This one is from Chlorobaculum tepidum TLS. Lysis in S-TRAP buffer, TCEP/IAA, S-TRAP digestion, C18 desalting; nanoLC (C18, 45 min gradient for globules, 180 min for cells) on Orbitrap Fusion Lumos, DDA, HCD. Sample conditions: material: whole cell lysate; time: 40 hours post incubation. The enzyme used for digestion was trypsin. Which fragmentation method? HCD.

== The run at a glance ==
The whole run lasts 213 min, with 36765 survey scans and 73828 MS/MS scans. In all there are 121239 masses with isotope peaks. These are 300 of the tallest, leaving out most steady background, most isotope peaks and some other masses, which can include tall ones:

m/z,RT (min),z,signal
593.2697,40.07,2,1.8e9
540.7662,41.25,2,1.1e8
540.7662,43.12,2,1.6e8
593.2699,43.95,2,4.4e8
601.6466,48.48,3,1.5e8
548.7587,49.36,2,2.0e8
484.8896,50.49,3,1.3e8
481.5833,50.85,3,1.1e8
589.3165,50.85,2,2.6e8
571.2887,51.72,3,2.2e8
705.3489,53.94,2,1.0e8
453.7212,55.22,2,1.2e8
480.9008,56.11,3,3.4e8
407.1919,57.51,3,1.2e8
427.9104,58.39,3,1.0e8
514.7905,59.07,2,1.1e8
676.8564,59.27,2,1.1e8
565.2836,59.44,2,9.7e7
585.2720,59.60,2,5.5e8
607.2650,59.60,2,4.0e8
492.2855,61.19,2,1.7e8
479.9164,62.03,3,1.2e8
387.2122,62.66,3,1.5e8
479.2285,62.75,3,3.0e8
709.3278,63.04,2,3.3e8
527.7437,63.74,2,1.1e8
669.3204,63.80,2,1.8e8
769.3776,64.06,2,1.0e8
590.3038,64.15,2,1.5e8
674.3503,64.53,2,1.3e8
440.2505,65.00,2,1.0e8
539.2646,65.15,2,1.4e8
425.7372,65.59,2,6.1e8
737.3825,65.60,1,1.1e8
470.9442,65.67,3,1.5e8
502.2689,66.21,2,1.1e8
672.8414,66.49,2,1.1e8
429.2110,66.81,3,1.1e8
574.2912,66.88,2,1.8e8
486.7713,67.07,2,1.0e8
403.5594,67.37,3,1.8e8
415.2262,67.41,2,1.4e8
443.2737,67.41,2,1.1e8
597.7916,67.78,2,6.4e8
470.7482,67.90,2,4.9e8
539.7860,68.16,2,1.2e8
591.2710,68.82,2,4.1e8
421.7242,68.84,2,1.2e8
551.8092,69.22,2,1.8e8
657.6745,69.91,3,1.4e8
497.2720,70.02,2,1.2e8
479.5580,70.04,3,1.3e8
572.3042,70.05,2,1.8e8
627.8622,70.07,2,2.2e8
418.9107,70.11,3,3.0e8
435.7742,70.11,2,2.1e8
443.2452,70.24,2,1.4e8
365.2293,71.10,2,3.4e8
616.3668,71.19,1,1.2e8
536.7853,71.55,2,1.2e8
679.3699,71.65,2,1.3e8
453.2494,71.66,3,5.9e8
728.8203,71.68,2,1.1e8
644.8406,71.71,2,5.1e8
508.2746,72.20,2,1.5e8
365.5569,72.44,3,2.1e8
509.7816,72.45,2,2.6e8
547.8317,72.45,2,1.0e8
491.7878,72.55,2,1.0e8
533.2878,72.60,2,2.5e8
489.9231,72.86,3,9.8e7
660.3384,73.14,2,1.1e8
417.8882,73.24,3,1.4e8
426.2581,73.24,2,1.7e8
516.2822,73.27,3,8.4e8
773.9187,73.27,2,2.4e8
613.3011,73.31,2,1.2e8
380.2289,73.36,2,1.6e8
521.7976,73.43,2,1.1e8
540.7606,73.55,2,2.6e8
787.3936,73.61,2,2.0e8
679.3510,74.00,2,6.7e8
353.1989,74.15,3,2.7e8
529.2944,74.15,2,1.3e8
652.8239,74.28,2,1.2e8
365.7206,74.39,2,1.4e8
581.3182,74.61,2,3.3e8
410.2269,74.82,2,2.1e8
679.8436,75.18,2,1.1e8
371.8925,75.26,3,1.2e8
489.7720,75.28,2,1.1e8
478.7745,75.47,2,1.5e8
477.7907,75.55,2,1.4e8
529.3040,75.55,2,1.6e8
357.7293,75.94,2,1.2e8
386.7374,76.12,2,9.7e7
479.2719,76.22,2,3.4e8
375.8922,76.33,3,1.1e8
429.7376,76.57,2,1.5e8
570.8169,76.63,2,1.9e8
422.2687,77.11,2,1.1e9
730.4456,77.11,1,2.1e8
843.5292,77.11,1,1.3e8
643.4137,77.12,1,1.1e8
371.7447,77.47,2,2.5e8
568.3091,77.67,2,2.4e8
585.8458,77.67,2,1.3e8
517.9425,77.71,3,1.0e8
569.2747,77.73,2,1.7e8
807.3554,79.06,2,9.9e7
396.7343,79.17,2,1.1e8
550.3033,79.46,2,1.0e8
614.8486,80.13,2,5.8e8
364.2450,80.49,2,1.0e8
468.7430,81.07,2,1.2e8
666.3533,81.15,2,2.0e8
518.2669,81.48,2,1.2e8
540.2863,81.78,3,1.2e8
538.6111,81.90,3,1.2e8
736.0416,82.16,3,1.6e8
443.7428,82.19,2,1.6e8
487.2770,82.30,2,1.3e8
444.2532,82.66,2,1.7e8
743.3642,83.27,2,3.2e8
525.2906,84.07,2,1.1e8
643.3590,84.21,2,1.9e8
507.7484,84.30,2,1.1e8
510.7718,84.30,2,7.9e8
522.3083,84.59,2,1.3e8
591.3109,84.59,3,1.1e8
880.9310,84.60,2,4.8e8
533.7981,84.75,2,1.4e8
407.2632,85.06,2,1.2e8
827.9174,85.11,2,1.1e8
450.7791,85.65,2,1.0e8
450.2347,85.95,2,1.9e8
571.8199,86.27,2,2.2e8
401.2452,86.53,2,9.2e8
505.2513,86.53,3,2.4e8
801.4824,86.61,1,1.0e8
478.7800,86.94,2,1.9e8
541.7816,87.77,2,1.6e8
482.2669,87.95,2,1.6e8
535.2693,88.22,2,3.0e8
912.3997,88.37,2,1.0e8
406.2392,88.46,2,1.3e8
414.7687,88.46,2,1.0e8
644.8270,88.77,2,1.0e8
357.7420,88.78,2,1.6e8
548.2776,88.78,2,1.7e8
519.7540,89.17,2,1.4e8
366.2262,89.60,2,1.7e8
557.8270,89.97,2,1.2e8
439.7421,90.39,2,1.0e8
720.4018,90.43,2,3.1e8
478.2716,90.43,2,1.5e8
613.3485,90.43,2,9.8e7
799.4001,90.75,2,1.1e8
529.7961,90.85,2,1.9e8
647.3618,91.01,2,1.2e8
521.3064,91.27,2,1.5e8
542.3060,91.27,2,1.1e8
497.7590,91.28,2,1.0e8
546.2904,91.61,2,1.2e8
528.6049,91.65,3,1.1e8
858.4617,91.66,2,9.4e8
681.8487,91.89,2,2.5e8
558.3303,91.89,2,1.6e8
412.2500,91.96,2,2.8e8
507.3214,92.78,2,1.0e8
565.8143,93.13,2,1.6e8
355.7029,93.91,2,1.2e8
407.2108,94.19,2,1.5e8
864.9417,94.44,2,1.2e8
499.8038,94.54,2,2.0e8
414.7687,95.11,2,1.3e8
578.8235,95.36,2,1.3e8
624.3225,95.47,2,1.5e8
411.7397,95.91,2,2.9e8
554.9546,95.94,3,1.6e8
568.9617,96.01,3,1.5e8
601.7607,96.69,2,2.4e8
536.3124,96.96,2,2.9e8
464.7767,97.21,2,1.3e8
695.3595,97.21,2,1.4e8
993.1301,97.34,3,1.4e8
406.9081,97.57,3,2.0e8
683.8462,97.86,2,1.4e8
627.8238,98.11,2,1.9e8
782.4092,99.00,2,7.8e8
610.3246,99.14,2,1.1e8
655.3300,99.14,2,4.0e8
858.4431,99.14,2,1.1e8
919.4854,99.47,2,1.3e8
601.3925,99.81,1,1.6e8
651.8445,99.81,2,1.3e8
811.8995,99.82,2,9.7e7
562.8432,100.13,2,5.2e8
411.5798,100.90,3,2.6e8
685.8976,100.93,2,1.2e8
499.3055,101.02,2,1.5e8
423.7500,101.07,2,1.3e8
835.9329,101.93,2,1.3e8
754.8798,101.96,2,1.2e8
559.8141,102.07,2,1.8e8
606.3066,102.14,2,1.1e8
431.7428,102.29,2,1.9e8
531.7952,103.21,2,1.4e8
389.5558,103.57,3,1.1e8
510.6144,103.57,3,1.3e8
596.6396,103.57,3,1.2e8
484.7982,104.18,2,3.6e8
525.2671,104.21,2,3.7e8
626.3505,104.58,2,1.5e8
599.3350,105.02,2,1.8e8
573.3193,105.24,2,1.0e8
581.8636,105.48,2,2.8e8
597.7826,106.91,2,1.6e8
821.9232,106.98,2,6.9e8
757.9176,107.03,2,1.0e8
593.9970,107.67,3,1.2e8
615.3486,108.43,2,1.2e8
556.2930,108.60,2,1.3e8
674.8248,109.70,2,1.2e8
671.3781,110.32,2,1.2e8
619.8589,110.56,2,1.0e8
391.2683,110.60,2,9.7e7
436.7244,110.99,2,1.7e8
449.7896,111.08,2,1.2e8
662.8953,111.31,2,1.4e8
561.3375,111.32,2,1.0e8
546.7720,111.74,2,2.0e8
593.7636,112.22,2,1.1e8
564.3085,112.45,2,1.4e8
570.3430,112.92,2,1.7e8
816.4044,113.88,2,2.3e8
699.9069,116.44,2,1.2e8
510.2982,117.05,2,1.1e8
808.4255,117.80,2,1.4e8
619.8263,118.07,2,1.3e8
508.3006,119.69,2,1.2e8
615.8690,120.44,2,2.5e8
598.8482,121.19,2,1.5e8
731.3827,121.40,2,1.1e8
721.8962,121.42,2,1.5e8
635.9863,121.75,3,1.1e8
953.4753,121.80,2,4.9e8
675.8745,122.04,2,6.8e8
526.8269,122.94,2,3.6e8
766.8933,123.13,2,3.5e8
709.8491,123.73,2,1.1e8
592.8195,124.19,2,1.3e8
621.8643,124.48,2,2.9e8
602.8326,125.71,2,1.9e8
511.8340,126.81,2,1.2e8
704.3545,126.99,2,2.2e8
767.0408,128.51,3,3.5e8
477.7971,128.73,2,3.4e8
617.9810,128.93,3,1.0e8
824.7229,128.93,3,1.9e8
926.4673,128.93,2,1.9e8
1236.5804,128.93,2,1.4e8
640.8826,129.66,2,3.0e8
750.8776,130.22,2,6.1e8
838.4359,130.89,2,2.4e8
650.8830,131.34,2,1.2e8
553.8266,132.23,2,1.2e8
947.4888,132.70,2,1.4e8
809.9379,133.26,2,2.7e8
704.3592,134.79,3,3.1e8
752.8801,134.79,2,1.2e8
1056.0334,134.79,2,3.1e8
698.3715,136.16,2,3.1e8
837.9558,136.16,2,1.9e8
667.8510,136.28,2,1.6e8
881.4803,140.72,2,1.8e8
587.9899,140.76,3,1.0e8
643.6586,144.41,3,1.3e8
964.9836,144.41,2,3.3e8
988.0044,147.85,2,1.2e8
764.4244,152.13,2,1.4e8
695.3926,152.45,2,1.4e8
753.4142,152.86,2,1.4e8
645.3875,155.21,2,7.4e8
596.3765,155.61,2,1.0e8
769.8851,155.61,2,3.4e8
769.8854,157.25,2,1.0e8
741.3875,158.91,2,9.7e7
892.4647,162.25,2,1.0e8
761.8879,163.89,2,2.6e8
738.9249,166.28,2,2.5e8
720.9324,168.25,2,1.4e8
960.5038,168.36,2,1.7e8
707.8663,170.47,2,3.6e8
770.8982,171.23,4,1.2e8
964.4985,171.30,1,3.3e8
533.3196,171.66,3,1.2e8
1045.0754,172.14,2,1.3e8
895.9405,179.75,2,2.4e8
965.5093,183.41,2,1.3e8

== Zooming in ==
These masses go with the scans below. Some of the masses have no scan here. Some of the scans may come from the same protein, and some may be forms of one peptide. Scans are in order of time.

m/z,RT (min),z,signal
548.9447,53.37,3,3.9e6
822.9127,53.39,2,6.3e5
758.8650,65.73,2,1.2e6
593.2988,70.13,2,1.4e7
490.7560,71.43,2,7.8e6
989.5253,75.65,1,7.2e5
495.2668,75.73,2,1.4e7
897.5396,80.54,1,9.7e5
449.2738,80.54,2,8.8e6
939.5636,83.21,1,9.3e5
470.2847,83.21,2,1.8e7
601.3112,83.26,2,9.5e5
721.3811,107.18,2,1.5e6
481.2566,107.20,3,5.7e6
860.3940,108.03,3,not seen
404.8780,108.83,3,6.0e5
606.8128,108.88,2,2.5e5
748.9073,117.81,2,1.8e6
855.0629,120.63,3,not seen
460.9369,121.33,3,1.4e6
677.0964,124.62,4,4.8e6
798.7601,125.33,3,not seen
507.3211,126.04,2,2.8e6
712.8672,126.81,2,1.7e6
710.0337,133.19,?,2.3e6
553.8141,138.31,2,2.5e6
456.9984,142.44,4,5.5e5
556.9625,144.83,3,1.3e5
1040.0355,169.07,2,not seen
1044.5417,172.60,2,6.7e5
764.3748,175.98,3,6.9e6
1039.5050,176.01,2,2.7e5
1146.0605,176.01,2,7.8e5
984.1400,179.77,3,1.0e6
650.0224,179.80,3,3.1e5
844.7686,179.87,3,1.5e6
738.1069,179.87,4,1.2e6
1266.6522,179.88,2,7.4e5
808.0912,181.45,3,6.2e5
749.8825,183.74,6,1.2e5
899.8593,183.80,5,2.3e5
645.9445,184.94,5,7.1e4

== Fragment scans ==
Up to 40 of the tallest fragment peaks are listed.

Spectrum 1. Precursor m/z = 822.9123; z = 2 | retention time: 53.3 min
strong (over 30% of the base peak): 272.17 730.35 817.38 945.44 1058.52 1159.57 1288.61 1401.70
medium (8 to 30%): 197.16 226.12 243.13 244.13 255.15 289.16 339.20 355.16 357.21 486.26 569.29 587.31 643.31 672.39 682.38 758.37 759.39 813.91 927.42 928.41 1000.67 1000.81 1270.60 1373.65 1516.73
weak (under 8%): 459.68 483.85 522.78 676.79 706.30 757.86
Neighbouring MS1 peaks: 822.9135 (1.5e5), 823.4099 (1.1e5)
Ions assigned: y2 = 272.17, y6 = 643.31, y7 = 730.35, y8 = 817.38, y9 = 945.44, y10 = 1058.52, y11 = 1159.57, y12 = 1288.61, y13 = 1401.70, y14 = 1516.73, b2 = 244.13, b3 = 357.21, b4 = 486.26, b5 = 587.31, b13 = 1373.65, y2-NH3 = 255.15, y9-H2O = 927.42, y9-NH3 = 928.41, y12-H2O = 1270.60, b2-H2O = 226.12, b3-H2O = 339.20, b5-H2O = 569.29, b6-H2O = 682.38, parent-H2O^2 = 813.91, int(IE) = 243.13
Best hit: KDIETIQSSANGEPR, 0.99

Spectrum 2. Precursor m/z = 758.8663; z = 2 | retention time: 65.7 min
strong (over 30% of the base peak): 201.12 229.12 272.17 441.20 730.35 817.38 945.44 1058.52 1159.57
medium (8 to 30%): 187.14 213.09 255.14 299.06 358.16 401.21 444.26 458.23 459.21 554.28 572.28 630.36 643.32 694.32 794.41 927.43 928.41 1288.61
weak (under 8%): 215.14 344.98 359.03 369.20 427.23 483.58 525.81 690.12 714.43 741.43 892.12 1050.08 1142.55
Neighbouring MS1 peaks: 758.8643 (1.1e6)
Against scan 1, this peptide measures about 128.09 Da lighter. Shared peaks include scan 1's y2, y6, y7, y8, y10, y11 and y12. Shifted by that mass: scan 1's b3 to 229.12 (b2 here), b4 to 358.16 (b3 here), b5 to 459.21 (b4 here).
Ions assigned: y2 = 272.17, y3 = 401.21, y4 = 458.23, y5 = 572.28, y6 = 643.32, y7 = 730.35, y8 = 817.38, y10 = 1058.52, y11 = 1159.57, y12 = 1288.61, b2 = 229.12, b3 = 358.16, b4 = 459.21, y2-NH3 = 255.14, y11-NH3 = 1142.55, b4-H2O = 441.20, b5-H2O = 554.28, a2 = 201.12, int(TI-CO) = 187.14, int(TI) = 215.14
Best hit: DIETIQSSANGEPR, 0.99

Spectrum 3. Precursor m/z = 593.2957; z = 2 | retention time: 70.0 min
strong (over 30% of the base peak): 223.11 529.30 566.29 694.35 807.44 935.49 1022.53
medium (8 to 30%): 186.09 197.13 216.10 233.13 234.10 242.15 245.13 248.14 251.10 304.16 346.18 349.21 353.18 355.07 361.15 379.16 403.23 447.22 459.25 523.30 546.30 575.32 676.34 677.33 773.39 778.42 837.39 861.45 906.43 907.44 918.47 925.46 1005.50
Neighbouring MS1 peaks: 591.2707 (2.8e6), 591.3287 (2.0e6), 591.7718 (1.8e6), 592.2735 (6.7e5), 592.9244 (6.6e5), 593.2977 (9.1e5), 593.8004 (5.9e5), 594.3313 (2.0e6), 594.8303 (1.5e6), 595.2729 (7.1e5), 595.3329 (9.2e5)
Ions assigned: y2 = 304.16, y3 = 403.23, y4 = 566.29, y5 = 694.35, y6 = 807.44, y7 = 935.49, y8 = 1022.53, b2 = 251.10, b3 = 379.16, y5-H2O = 676.34, y5-NH3 = 677.33, y7-NH3 = 918.47, y7-H2O^2 = 459.25, y8-NH3 = 1005.50, b3-H2O = 361.15, a2 = 223.11, int(SQ) = 216.10, int(QL) = 242.15
Best hit: YSQLQYVER, 0.99

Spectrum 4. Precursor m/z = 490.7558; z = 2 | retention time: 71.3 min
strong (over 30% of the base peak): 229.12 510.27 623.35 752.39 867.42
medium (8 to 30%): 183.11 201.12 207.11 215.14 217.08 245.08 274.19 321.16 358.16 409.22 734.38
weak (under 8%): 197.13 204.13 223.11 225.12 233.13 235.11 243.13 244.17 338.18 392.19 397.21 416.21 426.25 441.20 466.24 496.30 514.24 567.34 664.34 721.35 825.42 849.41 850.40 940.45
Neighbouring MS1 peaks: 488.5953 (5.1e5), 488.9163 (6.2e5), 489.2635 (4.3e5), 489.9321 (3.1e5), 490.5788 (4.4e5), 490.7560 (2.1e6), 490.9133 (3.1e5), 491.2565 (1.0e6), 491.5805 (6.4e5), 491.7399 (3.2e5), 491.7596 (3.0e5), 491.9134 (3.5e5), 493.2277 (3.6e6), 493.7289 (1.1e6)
Ions assigned: y2 = 338.18, y3 = 409.22, y4 = 510.27, y5 = 623.35, y6 = 752.39, y7 = 867.42, b2 = 229.12, b3 = 358.16, y2-NH3 = 321.16, y3-NH3 = 392.19, y6-H2O = 734.38, y7-H2O = 849.41, y7-NH3 = 850.40, a2 = 201.12, int(LT-H2O) = 197.13, int(AY-CO) = 207.11, int(LT) = 215.14, int(DE-CO) = 217.08, int(EL-H2O) = 225.12, int(AY) = 235.11, int(EL) = 243.13, int(DE) = 245.08
Best hit: IDELTAYR, 0.99

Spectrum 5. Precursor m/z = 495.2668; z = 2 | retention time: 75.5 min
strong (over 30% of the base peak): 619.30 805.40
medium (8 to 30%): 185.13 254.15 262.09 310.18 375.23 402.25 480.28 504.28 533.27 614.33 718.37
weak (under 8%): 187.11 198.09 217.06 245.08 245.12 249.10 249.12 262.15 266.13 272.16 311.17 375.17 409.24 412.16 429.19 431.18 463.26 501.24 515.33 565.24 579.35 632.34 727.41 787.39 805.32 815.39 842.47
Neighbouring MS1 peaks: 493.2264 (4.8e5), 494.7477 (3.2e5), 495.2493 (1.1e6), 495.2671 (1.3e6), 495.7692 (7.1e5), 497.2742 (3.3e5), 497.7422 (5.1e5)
Ions assigned: y2 = 262.15, y3 = 375.23, y4 = 504.28, y5 = 619.30, y6 = 718.37, y7 = 805.40, b2 = 185.13, b3 = 272.16, y2-NH3 = 245.12, y7-H2O = 787.39, b3-H2O = 254.15, int(SV) = 187.11, int(DE) = 245.08, int(SVDE) = 431.18
Best hit: ALSVDEISR, 0.99
Another precursor seems to contribute: QHYAQNYVAVYK, 3+, precursor 495.25. Ions: b2 = 266.13, y2 = 310.18, y3 = 409.24, b3 = 429.19, y4 = 480.28, y5 = 579.35

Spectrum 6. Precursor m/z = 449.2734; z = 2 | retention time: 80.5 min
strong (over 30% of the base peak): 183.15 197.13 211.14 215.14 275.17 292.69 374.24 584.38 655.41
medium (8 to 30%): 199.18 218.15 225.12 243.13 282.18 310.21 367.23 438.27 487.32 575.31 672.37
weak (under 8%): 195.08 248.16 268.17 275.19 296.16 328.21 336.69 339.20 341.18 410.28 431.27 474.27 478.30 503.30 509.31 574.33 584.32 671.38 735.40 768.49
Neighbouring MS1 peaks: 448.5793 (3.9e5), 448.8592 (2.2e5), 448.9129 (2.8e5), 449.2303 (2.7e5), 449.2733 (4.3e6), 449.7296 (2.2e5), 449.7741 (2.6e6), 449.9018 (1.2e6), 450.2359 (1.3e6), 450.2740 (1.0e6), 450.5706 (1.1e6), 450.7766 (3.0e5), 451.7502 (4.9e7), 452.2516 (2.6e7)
Ions assigned: y2 = 218.15, y3 = 275.17, y4 = 374.24, y5 = 487.32, y6 = 584.38, y6^2 = 292.69, y7 = 655.41, y7^2 = 328.21, y8 = 768.49, b2 = 243.13, b2-H2O = 225.12, b3-H2O = 296.16, a2 = 215.14, int(PI-CO) = 183.15, int(PI) = 211.14, int(LAP) = 282.18, int(PIV) = 310.21, int(PIVG) = 367.23, int(PIVGA) = 438.27
Best hit: ELAPIVGAK, 0.99

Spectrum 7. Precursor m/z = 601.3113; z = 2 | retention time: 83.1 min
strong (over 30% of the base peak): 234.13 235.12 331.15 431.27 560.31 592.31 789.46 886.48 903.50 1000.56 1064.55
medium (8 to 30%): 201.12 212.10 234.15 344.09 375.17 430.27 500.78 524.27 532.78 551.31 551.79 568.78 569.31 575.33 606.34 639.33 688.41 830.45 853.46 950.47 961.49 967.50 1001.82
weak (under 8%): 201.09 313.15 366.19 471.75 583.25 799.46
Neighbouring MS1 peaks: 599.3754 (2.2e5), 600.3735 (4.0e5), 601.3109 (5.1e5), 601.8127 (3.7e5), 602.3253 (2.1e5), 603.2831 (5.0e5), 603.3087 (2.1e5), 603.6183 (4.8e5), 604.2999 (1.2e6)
Ions assigned: y5 = 639.33, y7 = 853.46, y8 = 967.50, y9 = 1064.55, y9^2 = 532.78, b2 = 235.12, y5-CH4SO = 575.33, y6-CH4SO = 688.41, y7-CH4SO = 789.46, y8-CH4SO = 903.50, y8-NH3 = 950.47, y9-CH4SO = 1000.56, y9-CH4SO^2 = 500.78, y9-NH3^2 = 524.27, b3-H2O = 331.15, parent-CH4SO^2 = 569.31, parent-H2O^2 = 592.31, int(PNT) = 313.15
Best hit: HPNTLM[Oxidation]FVAR, 0.90

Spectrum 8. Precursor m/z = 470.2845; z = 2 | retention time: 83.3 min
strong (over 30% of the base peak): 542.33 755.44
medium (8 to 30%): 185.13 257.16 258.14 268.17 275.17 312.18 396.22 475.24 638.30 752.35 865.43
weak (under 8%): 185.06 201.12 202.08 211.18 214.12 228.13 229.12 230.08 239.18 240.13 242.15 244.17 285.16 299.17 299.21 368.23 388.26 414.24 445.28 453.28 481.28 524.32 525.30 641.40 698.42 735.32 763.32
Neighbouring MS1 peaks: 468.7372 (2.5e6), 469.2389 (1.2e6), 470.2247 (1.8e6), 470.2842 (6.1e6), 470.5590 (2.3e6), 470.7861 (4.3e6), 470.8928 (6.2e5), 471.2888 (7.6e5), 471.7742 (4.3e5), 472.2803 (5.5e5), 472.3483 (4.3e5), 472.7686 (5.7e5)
Ions assigned: y2 = 275.17, y3 = 388.26, y4 = 445.28, y5 = 542.33, y6 = 641.40, y7 = 698.42, y8 = 755.44, b2 = 185.13, b3 = 242.15, b4 = 299.17, y2-H2O = 257.16, y2-NH3 = 258.14, y5-NH3 = 525.30, int(GGV) = 214.12, int(LGG) = 228.13, int(PGL) = 268.17, int(PGLQ) = 396.22
Best hit: ALGGVPGLQK, 0.99
Another precursor seems to contribute: SNNDLLNYYHR, 3+, precursor 470.23. Ions: b2 = 202.08, y2 = 312.18, y3 = 475.24, y4 = 638.30, y5 = 752.35, y6 = 865.43

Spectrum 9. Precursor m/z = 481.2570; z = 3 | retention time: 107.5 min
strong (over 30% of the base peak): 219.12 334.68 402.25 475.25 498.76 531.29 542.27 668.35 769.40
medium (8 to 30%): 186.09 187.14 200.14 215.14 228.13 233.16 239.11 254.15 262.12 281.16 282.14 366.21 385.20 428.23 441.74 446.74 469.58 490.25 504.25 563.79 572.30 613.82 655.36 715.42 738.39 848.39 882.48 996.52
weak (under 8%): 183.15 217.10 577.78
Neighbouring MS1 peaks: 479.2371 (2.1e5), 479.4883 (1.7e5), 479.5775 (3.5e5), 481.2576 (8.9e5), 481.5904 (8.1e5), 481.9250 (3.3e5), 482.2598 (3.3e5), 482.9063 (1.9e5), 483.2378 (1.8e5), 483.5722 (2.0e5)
Ions assigned: y3 = 402.25, y4 = 531.29, y5 = 668.35, y5^2 = 334.68, y6 = 769.40, y6^2 = 385.20, y7 = 882.48, y7^2 = 441.74, y8 = 996.52, y8^2 = 498.76, y9^2 = 572.30, b2 = 186.09, y8-NH3^2 = 490.25, y9-NH3^2 = 563.79, b3-H2O = 281.16, b3-NH3 = 282.14, b4-H2O = 428.23, b5-H2O = 542.27, b6-H2O = 655.36, parent-H2O^3 = 475.25, int(LT-CO) = 187.14, int(NL-CO) = 200.14, int(LT) = 215.14, int(NL) = 228.13, int(TH) = 239.11, int(FN) = 262.12
Best hit: QGLFNLTHEQVR, 0.99

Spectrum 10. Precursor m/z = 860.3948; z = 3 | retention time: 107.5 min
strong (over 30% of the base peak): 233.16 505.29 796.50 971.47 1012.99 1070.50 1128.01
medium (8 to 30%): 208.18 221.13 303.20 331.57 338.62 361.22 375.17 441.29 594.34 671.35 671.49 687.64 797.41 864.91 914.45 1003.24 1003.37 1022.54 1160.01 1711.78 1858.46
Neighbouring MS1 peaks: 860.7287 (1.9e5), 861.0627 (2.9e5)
Ions assigned: y8 = 1022.54, y10^2 = 671.35, y13^2 = 864.91, y14^2 = 914.45, y15^2 = 971.47, y18^2 = 1160.01, y13-NH3 = 1711.78, y18-CH4SO^2 = 1128.01, a2 = 233.16
Best hit: FIDDM[Oxidation]NVEEERYSQLQYVER, 0.90

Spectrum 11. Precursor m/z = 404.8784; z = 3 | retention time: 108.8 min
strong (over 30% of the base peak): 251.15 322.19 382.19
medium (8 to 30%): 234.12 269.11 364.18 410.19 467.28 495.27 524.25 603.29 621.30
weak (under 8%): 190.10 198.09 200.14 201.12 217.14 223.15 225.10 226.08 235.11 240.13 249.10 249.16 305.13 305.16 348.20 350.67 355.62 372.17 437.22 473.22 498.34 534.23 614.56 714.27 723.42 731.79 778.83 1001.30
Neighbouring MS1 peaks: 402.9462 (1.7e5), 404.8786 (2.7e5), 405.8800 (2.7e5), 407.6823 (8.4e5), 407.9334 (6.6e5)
Ions assigned: y2 = 322.19, y3 = 437.22, y4 = 524.25, y5 = 621.30, b2 = 251.15, b3 = 382.19, b4 = 495.27, y2-NH3 = 305.16, y5-H2O = 603.29, y6-H2O^2 = 350.67, b3-H2O = 364.18, a2 = 223.15, a4 = 467.28, int(HM) = 269.11
Best hit: LHMLPPSDFR, 0.99

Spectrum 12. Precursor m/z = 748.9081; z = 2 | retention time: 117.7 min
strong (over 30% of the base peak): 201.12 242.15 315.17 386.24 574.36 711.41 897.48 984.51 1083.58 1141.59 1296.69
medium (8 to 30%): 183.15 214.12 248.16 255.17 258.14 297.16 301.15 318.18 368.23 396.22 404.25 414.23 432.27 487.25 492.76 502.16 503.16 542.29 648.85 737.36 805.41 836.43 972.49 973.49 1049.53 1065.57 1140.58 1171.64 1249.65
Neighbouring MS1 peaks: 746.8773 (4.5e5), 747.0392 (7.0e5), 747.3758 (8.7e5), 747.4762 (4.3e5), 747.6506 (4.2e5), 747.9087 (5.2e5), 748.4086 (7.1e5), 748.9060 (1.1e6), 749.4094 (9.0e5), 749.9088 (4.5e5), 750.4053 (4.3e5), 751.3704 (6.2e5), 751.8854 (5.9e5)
Ions assigned: y2 = 248.16, y4 = 404.25, y6 = 574.36, y7 = 711.41, y9 = 897.48, y10 = 984.51, y10^2 = 492.76, y11 = 1083.58, y11^2 = 542.29, y14 = 1296.69, y14^2 = 648.85, b2 = 201.12, b3 = 258.14, b4 = 315.17, b5 = 414.23, b14 = 1249.65, y4-H2O = 386.24, y11-H2O = 1065.57, b4-H2O = 297.16, b5-H2O = 396.22, int(GGV) = 214.12
Best hit: SLGGVVSGEHGIGVTK, 0.99

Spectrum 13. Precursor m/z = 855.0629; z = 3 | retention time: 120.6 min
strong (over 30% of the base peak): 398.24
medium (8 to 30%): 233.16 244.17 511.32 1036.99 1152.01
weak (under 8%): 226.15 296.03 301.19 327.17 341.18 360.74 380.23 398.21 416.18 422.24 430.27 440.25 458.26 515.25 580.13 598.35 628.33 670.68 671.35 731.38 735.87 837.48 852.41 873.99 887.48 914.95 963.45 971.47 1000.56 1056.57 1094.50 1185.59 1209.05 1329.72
Against scan 10, the neutral mass is about 16.00 Da lighter. The peaks in common include scan 10's y10^2 and y15^2. Shifted by that mass, divided by the ion's charge: that scan's y18^2 to 1152.01.
Ions assigned: y9 = 1185.59, y10^2 = 671.35, y11^2 = 735.87, y15^2 = 971.47, y16^2 = 1036.99, y17^2 = 1094.50, y18^2 = 1152.01, a2 = 233.16
Best hit: FIDDMNVEEERYSQLQYVER, 0.90

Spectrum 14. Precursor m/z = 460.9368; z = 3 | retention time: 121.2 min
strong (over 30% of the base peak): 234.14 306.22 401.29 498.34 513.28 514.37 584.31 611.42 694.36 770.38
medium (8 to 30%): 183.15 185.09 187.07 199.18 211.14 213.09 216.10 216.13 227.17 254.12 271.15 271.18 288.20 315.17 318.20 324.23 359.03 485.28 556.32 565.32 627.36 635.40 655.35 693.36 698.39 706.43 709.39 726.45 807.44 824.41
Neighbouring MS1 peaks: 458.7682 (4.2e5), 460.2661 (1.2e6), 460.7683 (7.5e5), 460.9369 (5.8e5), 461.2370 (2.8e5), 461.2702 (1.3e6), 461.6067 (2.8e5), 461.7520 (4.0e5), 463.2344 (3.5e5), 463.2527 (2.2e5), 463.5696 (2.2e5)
Ions assigned: y2 = 288.20, y3 = 401.29, y4 = 514.37, y5 = 611.42, y5^2 = 306.22, y6 = 726.45, b2 = 271.15, b4 = 513.28, b5 = 584.31, b6 = 655.35, b7 = 770.38, y2-NH3 = 271.18, b2-NH3 = 254.12, a4 = 485.28, a5 = 556.32, a6 = 627.36, int(PL-CO) = 183.15, int(DP-CO) = 185.09, int(AD) = 187.07, int(LL-CO) = 199.18, int(PL) = 211.14, int(DP) = 213.09, int(LL) = 227.17, int(PLL) = 324.23
Best hit: NRLEAADPLLLR, 0.99

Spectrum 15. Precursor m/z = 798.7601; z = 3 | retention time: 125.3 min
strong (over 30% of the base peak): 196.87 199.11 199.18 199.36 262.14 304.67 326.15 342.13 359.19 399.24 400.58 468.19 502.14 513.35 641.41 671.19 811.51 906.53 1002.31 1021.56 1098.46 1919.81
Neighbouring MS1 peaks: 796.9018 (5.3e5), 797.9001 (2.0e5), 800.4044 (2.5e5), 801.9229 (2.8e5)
Ions assigned: y4 = 513.35, y6 = 641.41, y8 = 906.53, y9 = 1021.56, a2 = 199.18, int(PED) = 342.13
Best hit: ILPEDTVTYEVLDQHGAPLKR, 0.60

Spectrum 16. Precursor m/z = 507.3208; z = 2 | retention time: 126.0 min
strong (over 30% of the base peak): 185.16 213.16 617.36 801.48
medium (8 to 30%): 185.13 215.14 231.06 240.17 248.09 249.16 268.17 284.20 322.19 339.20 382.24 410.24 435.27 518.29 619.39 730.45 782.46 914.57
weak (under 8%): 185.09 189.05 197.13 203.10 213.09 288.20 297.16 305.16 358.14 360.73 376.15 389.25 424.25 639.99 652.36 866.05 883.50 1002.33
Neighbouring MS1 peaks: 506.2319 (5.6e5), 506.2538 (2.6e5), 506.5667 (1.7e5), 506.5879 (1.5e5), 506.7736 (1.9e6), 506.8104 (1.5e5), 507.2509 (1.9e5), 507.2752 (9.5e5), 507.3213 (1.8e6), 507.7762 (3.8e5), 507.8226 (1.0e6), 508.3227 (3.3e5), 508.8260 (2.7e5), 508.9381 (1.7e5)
Ions assigned: y2 = 288.20, y3 = 389.25, y4 = 518.29, y5 = 617.36, y6 = 730.45, y7 = 801.48, y8 = 914.57, b2 = 213.16, b3 = 284.20, a2 = 185.16, int(LA) = 185.13, int(TL-H2O) = 197.13, int(TL) = 215.14
Best hit: VLAIVETLR, 0.99

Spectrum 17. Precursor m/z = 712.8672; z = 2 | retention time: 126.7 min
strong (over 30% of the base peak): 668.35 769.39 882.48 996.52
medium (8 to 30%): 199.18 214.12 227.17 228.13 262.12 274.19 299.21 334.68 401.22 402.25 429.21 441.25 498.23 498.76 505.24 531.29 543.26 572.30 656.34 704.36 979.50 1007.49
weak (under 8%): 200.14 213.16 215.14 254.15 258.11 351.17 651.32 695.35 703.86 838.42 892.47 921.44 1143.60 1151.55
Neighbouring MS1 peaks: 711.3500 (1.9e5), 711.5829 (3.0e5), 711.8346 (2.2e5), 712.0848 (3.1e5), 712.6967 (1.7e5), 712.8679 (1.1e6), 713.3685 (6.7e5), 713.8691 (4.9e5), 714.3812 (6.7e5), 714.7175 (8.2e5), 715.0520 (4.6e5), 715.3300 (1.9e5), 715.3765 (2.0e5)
Relative to scan 9, the neutral mass is about 17.03 Da lighter. Shared peaks include that scan's y3, y4, y5, y6, y7, y8, y8^2 and y9^2.
Ions assigned: y2 = 274.19, y3 = 402.25, y4 = 531.29, y5 = 668.35, y6 = 769.39, y7 = 882.48, y8 = 996.52, y8^2 = 498.76, y9^2 = 572.30, b4 = 429.21, b5 = 543.26, b6 = 656.34, b10 = 1151.55, y5-NH3 = 651.32, y8-NH3 = 979.50, a3 = 254.15, a4 = 401.22, parent-H2O^2 = 703.86, parent-NH3^2 = 704.36, int(NL-CO) = 200.14, int(LT) = 215.14, int(NL) = 228.13, int(EQ) = 258.11, int(FN) = 262.12
Best hit: [Gln->pyro-Glu]-QGLFNLTHEQVR, 0.99

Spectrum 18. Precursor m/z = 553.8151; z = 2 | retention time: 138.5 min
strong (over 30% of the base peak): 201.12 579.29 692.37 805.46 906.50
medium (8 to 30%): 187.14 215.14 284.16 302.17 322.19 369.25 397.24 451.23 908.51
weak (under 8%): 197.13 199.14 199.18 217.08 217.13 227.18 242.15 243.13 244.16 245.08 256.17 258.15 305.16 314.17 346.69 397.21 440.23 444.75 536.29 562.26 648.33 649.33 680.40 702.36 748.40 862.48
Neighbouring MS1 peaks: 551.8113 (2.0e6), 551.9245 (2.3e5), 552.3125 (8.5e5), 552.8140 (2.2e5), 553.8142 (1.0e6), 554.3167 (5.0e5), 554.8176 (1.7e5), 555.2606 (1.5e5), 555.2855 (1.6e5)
Ions assigned: y2 = 322.19, y3 = 451.23, y4 = 579.29, y5 = 692.37, y5^2 = 346.69, y6 = 805.46, y7 = 906.50, b2 = 201.12, b3 = 302.17, y2-NH3 = 305.16, y4-NH3 = 562.26, y7-H2O^2 = 444.75, b3-H2O = 284.16, b4-H2O = 397.24, int(LT-CO) = 187.14, int(LT-H2O) = 197.13, int(LL-CO) = 199.18, int(LT) = 215.14, int(LL) = 227.18, int(LQ) = 242.15
Best hit: SLTLLQEFR, 0.99

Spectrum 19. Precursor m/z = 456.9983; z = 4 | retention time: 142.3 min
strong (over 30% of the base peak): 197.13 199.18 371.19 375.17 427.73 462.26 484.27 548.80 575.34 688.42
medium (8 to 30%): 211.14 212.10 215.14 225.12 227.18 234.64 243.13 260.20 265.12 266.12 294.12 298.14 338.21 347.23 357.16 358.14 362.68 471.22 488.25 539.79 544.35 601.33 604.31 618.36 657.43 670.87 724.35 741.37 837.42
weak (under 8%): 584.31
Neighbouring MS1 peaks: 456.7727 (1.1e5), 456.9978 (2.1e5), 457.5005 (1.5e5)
Ions assigned: y3^2 = 234.64, y6 = 741.37, y6^2 = 371.19, y7^2 = 427.73, y8^2 = 484.27, y9^2 = 548.80, b2 = 212.10, b3 = 375.17, b4 = 488.25, b5 = 601.33, y6-NH3 = 724.35, y6-NH3^2 = 362.68, y7-NH3 = 837.42, y9-H2O^2 = 539.79, y10-NH3^2 = 604.31, b3-H2O = 357.16, b3-NH3 = 358.14, b4-NH3 = 471.22, b5-NH3 = 584.31, int(LL-CO) = 199.18, int(EL-CO) = 215.14, int(EL-H2O) = 225.12, int(LL) = 227.18, int(EL) = 243.13
Best hit: NPYLLQELIGSEHRR, 0.99

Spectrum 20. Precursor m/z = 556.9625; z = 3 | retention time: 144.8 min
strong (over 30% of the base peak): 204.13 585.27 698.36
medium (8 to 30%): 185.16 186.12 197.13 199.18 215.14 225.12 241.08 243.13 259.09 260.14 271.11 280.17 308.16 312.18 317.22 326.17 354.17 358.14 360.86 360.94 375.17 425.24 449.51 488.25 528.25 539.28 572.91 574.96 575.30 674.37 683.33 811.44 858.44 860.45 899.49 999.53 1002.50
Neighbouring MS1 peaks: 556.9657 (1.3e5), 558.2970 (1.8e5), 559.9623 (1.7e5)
Relative to scan 19, the neutral mass is about 156.10 Da lighter. Recurring here: that scan's b3 and b4. Shifted by that mass: that scan's y6 to 585.27 (y5 here).
Ions assigned: y2 = 312.18, y4 = 528.25, y5 = 585.27, y6 = 698.36, y7 = 811.44, b3 = 375.17, b4 = 488.25, b7 = 858.44, b3-NH3 = 358.14
Best hit: NPYLLQELIGSEHR, 0.99

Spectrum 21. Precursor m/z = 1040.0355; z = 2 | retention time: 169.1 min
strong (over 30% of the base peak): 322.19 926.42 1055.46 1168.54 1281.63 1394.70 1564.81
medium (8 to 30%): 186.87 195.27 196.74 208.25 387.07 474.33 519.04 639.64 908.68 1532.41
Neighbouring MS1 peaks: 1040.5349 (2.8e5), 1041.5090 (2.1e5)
Ions assigned: y2 = 322.19, y8 = 926.42, y9 = 1055.46, y10 = 1168.54, y11 = 1281.63, y12 = 1394.70, y14 = 1564.81
Best hit: TGIGADGLILLETSETADFR, 0.90

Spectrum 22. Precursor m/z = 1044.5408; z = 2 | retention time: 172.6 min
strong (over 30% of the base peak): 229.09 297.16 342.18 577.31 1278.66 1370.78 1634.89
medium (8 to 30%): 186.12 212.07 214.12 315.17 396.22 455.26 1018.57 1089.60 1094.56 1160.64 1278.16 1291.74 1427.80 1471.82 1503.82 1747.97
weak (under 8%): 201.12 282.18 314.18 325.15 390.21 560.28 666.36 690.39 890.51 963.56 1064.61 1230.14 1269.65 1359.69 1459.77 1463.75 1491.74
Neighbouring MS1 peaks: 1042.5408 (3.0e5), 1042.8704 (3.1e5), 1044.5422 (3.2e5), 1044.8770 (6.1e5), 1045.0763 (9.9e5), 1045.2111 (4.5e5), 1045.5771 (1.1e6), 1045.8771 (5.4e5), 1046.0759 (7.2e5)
Ions assigned: nothing assigned
Best hit: not identified
Some peaks fit a peptide that may have been co-isolated: NNIIYTPLAAQSILPGFTR, 2+, precursor 1045.07. Ions: b2 = 229.09, b3 = 342.18, b4 = 455.26, y5 = 577.31, y6 = 690.39, y8 = 890.51, y9 = 1018.57, y10 = 1089.60, y11 = 1160.64, y13 = 1370.78, y14 = 1471.82, y15 = 1634.89, y16 = 1747.97

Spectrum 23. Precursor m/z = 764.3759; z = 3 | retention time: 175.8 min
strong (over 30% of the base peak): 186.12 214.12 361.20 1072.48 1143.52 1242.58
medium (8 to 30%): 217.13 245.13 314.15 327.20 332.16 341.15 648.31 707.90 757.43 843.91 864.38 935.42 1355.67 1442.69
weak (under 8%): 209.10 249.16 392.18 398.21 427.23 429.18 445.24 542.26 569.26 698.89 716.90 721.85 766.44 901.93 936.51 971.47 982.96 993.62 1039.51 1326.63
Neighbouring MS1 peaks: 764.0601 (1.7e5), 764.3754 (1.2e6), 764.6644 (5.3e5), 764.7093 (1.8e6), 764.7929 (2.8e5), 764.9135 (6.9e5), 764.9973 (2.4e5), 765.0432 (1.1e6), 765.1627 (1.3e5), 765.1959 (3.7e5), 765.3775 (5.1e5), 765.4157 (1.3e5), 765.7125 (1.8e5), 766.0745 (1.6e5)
Ions assigned: y2 = 361.20, y5 = 648.31, y7 = 864.38, y8 = 935.42, y9 = 1072.48, y10 = 1143.52, y11 = 1242.58, y12 = 1355.67, y13 = 1442.69, y13^2 = 721.85, y15^2 = 843.91, y17^2 = 982.96, y18^2 = 1039.51, b2 = 214.12, b3 = 327.20, a2 = 186.12, int(AH) = 209.10, int(PF-CO) = 217.13, int(PF) = 245.13, int(PFS-H2O) = 314.15, int(PFS) = 332.16, int(LYD) = 392.18, int(PFSI) = 445.24
Best hit: NVLYDPFSIVAHATDATDWR, 0.99

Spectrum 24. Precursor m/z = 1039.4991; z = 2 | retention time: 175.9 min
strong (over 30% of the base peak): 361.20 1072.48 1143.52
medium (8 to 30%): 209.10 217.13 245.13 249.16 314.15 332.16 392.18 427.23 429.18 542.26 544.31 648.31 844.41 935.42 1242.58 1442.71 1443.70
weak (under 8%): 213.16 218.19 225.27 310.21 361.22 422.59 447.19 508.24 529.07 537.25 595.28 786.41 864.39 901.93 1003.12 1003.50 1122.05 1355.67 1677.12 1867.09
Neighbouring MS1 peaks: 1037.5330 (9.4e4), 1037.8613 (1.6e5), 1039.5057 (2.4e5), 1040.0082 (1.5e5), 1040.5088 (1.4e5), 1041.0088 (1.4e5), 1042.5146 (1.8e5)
Compared with scan 23, this peptide measures about 213.12 Da lighter. The two peak together, so the shorter may have broken off the longer in the ion source. The peaks in common include scan 23's y5, y7, y8, y9, y10, y11, y12 and y13.
Ions assigned: y2 = 361.20, y5 = 648.31, y7 = 864.39, y8 = 935.42, y9 = 1072.48, y10 = 1143.52, y11 = 1242.58, y12 = 1355.67, y13 = 1442.71, b3 = 392.18, a2 = 249.16, int(AH) = 209.10, int(IV) = 213.16, int(PF-CO) = 217.13, int(PF) = 245.13, int(PFS-H2O) = 314.15, int(PFS) = 332.16, int(DPFS) = 447.19, int(PFSIV) = 544.31, y13 isotope = 1443.70
Best hit: LYDPFSIVAHATDATDWR, 0.99

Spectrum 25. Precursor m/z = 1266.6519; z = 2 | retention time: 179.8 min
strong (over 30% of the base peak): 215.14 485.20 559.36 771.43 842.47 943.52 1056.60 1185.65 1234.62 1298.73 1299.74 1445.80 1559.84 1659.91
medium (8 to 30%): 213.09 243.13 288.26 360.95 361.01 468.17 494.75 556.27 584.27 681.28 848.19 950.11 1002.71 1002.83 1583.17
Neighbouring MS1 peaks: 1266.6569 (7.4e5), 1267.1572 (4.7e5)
Ions assigned: y5 = 559.36, y7 = 771.43, y8 = 842.47, y9 = 943.52, y10 = 1056.60, y11 = 1185.65, y12 = 1298.73, y13 = 1445.80, y14 = 1559.84, b2 = 243.13, b5-H2O = 584.27, a2 = 215.14, int(PD) = 213.09, int(PDGTN) = 485.20, y12 isotope = 1299.74
Best hit: ELFPDGTNVNFLEITAPDALSIR, 0.90

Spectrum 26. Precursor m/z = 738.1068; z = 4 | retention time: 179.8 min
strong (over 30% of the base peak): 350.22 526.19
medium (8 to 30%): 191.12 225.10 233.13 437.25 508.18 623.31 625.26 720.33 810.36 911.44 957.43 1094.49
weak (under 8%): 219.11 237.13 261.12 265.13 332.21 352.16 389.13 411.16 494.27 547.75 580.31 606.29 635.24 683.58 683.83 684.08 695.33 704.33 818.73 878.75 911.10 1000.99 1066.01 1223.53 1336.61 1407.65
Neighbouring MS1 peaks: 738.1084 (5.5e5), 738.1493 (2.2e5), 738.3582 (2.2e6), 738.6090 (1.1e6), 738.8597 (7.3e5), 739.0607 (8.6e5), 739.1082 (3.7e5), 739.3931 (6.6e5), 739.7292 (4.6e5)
Ions assigned: y4 = 580.31, y5 = 695.33, y6 = 810.36, y7 = 957.43, y8 = 1094.49, y8^2 = 547.75, y9 = 1223.53, y10 = 1336.61, y11 = 1407.65, y11^2 = 704.33, y16^2 = 1000.99, y21^3 = 878.75, y22^3 = 911.10, y22^4 = 683.58, b2 = 219.11, a2 = 191.12, y22^4 isotope = 683.83, y22^4 2nd isotope = 684.08, y22^3 isotope = 911.44
Best hit: AFPYQNVEHETLLALEHFDDEYIR, 0.90

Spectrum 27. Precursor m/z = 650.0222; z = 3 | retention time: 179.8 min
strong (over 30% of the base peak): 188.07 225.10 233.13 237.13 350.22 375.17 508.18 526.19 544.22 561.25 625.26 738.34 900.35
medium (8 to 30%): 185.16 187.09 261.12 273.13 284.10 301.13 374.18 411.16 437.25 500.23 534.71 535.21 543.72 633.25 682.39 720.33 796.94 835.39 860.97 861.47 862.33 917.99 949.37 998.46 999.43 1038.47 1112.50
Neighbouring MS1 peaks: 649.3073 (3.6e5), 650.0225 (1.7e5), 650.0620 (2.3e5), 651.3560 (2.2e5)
Ions assigned: y12^2 = 682.39, y15^2 = 860.97, y16^2 = 917.99, y15^2 isotope = 861.47
Best hit: LNEDIVIPIDQLAVFAR with a sodium ion in place of a proton (+21.982 Da); the site is not settled, 0.20 / TDIPLIADGGIKYSGDIAK with an M+1 precursor, 0.10

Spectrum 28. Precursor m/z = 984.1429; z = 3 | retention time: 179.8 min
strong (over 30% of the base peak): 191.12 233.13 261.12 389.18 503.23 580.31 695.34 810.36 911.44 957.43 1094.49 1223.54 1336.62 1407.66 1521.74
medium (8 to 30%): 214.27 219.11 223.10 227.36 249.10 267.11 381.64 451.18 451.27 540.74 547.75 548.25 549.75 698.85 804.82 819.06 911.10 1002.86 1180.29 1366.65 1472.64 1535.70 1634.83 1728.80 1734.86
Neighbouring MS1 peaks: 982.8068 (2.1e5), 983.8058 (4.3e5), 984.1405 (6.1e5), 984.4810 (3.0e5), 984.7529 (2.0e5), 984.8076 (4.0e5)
Ions assigned: y3 = 451.27, y4 = 580.31, y5 = 695.34, y6 = 810.36, y7 = 957.43, y8 = 1094.49, y8^2 = 547.75, y9 = 1223.54, y10 = 1336.62, y11 = 1407.66, y14 = 1734.86, y22^3 = 911.10, b2 = 219.11, a2 = 191.12, int(PY-CO) = 233.13, int(EH-H2O) = 249.10, int(PY) = 261.12, int(EH) = 267.11, int(PYQ) = 389.18, int(PYQN) = 503.23, y8^2 isotope = 548.25, y22^3 isotope = 911.44
Best hit: AFPYQNVEHETLLALEHFDDEYIR with an M+1 precursor, 0.85

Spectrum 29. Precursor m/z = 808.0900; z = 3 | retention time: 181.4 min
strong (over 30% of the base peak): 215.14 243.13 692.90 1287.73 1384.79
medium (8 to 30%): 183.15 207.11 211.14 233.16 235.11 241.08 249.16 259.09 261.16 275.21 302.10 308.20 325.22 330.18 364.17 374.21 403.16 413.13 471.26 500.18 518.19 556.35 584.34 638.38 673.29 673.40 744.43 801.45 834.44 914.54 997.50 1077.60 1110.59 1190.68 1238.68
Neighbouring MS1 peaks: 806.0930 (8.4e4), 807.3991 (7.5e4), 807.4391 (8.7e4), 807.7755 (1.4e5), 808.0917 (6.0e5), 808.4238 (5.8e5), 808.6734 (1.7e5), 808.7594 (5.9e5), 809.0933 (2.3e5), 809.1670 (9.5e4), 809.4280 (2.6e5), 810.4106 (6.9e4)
Ions assigned: y2 = 275.21, y5 = 638.38, y6 = 801.45, y7 = 914.54, y8 = 1077.60, y9 = 1190.68, y10 = 1287.73, y11 = 1384.79, y11^2 = 692.90, b2 = 243.13, b6-H2O = 673.29, a2 = 215.14, int(LP-CO) = 183.15, int(FS-CO) = 207.11, int(LP) = 211.14, int(FL-CO) = 233.16, int(FS) = 235.11, int(EE-H2O) = 241.08, int(EE) = 259.09, int(FL) = 261.16, int(EGD) = 302.10, int(LPP) = 308.20, int(PLY) = 374.21, int(PPLY) = 471.26, int(PPLYI) = 584.34
Best hit: LEEGDFSFLPPLYIYSYLKK, 0.90

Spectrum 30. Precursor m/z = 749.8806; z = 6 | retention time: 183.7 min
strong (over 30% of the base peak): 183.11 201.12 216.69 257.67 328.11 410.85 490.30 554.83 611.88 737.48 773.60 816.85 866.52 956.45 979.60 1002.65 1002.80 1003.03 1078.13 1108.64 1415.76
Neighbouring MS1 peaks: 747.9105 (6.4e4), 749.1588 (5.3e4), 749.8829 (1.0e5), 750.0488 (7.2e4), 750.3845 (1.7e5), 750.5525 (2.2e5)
Ions assigned: y6 = 737.48, y7 = 866.52, y8 = 979.60, y8^2 = 490.30, y9 = 1108.64, y9^2 = 554.83, a2 = 201.12, int(DPD) = 328.11
Best hit: EVDPDGIM[Oxidation]NPGKLEDYEALNHIFTPSFNLLELEAHILKR, 0.60

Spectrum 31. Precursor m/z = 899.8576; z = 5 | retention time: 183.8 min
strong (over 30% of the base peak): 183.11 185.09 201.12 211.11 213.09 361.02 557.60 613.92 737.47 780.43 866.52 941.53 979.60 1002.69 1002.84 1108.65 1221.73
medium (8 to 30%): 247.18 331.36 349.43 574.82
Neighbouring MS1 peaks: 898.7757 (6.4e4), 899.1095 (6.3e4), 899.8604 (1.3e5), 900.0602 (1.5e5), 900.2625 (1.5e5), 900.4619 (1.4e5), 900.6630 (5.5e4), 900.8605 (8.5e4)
Ions assigned: y6 = 737.47, y7 = 866.52, y8 = 979.60, y9 = 1108.65, y10 = 1221.73, b2-H2O = 211.11, a2 = 201.12, int(PS) = 185.09, int(DP) = 213.09
Best hit: EVDPDGIM[Oxidation]NPGKLEDYEALNHIFTPSFNLLELEAHILKR with an M+1 precursor, 0.20 / EVDPDGIM[Oxidation]NPGKLEDYEALNHIFTPSFN[Deamidated]LLELEAHILKR, 0.20 / EVDPDGIM[Oxidation]N[Deamidated]PGKLEDYEALNHIFTPSFNLLELEAHILKR, 0.05 / EVDPDGIM[Oxidation]NPGKLEDYEALN[Deamidated]HIFTPSFNLLELEAHILKR, 0.05

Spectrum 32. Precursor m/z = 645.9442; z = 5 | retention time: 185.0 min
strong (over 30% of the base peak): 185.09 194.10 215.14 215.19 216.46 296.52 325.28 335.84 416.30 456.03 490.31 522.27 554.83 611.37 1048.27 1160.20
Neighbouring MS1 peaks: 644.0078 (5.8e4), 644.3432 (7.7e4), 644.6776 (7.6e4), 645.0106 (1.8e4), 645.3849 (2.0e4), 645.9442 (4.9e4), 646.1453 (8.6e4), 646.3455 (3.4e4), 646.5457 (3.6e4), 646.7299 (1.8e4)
Ions assigned: y3 = 416.30, y8^2 = 490.31, y9^2 = 554.83, y10^2 = 611.37, a2 = 215.14, int(PS) = 185.09
Best hit: LEDYEALNHIFTPSFNLLELEAHILKR, 0.60

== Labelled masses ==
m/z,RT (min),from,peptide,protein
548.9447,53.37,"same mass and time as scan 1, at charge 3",KDIETIQSSANGEPR,"Oxidoreductase, FAD-binding (Q8KDB5)"
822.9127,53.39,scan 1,KDIETIQSSANGEPR,"Oxidoreductase, FAD-binding (Q8KDB5)"
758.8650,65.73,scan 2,DIETIQSSANGEPR,"Oxidoreductase, FAD-binding (Q8KDB5)"
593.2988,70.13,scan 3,YSQLQYVER,"Oxidoreductase, FAD-binding (Q8KDB5)"
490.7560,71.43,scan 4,IDELTAYR,"Oxidoreductase, FAD-binding (Q8KDB5)"
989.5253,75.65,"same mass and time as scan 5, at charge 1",ALSVDEISR,HTH cro/C1-type domain-containing protein (Q8KB01)
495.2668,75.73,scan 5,ALSVDEISR,HTH cro/C1-type domain-containing protein (Q8KB01)
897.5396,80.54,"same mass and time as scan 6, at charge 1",ELAPIVGAK,"Oxidoreductase, FAD-binding (Q8KDB5)"
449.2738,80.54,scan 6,ELAPIVGAK,"Oxidoreductase, FAD-binding (Q8KDB5)"
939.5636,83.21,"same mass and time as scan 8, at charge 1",ALGGVPGLQK,"Oxidoreductase, FAD-binding (Q8KDB5)"
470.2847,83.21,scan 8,ALGGVPGLQK,"Oxidoreductase, FAD-binding (Q8KDB5)"
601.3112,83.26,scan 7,HPNTLM[Oxidation]FVAR,"Oxidoreductase, FAD-binding (Q8KDB5)"
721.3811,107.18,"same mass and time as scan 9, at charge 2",QGLFNLTHEQVR,dapF
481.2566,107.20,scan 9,QGLFNLTHEQVR,dapF
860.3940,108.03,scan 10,FIDDM[Oxidation]NVEEERYSQLQYVER,"Oxidoreductase, FAD-binding (Q8KDB5)"
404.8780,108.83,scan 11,LHMLPPSDFR,dapF
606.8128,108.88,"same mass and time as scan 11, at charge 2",LHMLPPSDFR,dapF
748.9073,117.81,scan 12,SLGGVVSGEHGIGVTK,"Oxidoreductase, FAD-binding (Q8KDB5)"
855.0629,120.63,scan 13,FIDDMNVEEERYSQLQYVER,"Oxidoreductase, FAD-binding (Q8KDB5)"
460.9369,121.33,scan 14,NRLEAADPLLLR,"Oxidoreductase, FAD-binding (Q8KDB5)"
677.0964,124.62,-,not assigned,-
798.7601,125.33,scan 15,ILPEDTVTYEVLDQHGAPLKR (uncertain),"Oxidoreductase, FAD-binding (Q8KDB5), if the peptide is right"
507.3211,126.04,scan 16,VLAIVETLR,"Oxidoreductase, FAD-binding (Q8KDB5)"
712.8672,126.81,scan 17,[Gln->pyro-Glu]-QGLFNLTHEQVR,dapF
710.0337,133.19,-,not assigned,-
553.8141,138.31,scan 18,SLTLLQEFR,"Oxidoreductase, FAD-binding (Q8KDB5)"
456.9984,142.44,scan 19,NPYLLQELIGSEHRR,"Oxidoreductase, FAD-binding (Q8KDB5)"
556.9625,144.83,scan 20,NPYLLQELIGSEHR,"Oxidoreductase, FAD-binding (Q8KDB5)"
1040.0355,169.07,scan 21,TGIGADGLILLETSETADFR,dapF
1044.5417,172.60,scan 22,not assigned,-
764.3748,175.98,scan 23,NVLYDPFSIVAHATDATDWR,"Oxidoreductase, FAD-binding (Q8KDB5)"
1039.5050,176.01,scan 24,LYDPFSIVAHATDATDWR,"Oxidoreductase, FAD-binding (Q8KDB5)"
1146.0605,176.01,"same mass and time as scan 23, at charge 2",NVLYDPFSIVAHATDATDWR,"Oxidoreductase, FAD-binding (Q8KDB5)"
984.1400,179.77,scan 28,AFPYQNVEHETLLALEHFDDEYIR with an M+1 precursor,"Oxidoreductase, FAD-binding (Q8KDB5)"
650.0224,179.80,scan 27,LNEDIVIPIDQLAVFAR with a sodium ion in place of a proton (+21.982 Da) (unlocalised) (only a guess),"Oxidoreductase, FAD-binding (Q8KDB5), if the peptide is right"
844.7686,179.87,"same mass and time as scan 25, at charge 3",ELFPDGTNVNFLEITAPDALSIR,dapF
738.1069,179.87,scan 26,AFPYQNVEHETLLALEHFDDEYIR,"Oxidoreductase, FAD-binding (Q8KDB5)"
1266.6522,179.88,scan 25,ELFPDGTNVNFLEITAPDALSIR,dapF
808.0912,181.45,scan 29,LEEGDFSFLPPLYIYSYLKK,HTH cro/C1-type domain-containing protein (Q8KB01)
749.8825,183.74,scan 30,EVDPDGIM[Oxidation]NPGKLEDYEALNHIFTPSFNLLELEAHILKR (uncertain),"Oxidoreductase, FAD-binding (Q8KDB5), if the peptide is right"
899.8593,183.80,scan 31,EVDPDGIM[Oxidation]NPGKLEDYEALNHIFTPSFNLLELEAHILKR with an M+1 precursor (only a guess),"Oxidoreductase, FAD-binding (Q8KDB5), if the peptide is right"
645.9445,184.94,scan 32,LEDYEALNHIFTPSFNLLELEAHILKR (uncertain),"Oxidoreductase, FAD-binding (Q8KDB5), if the peptide is right"

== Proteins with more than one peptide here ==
- Scans 1, 2, 3, 4, 6, 7, 8, 10, 12, 13, 14, 16, 18, 19, 20, 23, 24, 26 and 28: 17 peptides of Oxidoreductase, FAD-binding (CT1139, Q8KDB5). These scans cover residues 13-27, 36-59, 82-110, 315-324, 370-393, 437-446, 490-509, 542-562, 634-649 and 658-665 of its 1160 residues. Scans 15, 27, 30, 31 and 32 may belong here too.
- Scans 5 and 29: 2 peptides of HTH cro/C1-type domain-containing protein (CT1997, Q8KB01). These scans cover residues 26-34 and 46-65 of its 144 residues.
- Scans 9, 11, 17, 21 and 25: 4 peptides of Diaminopimelate epimerase (dapF, Q8KAX9). These scans cover residues 15-26, 33-52, 110-119 and 163-185 of its 257 residues.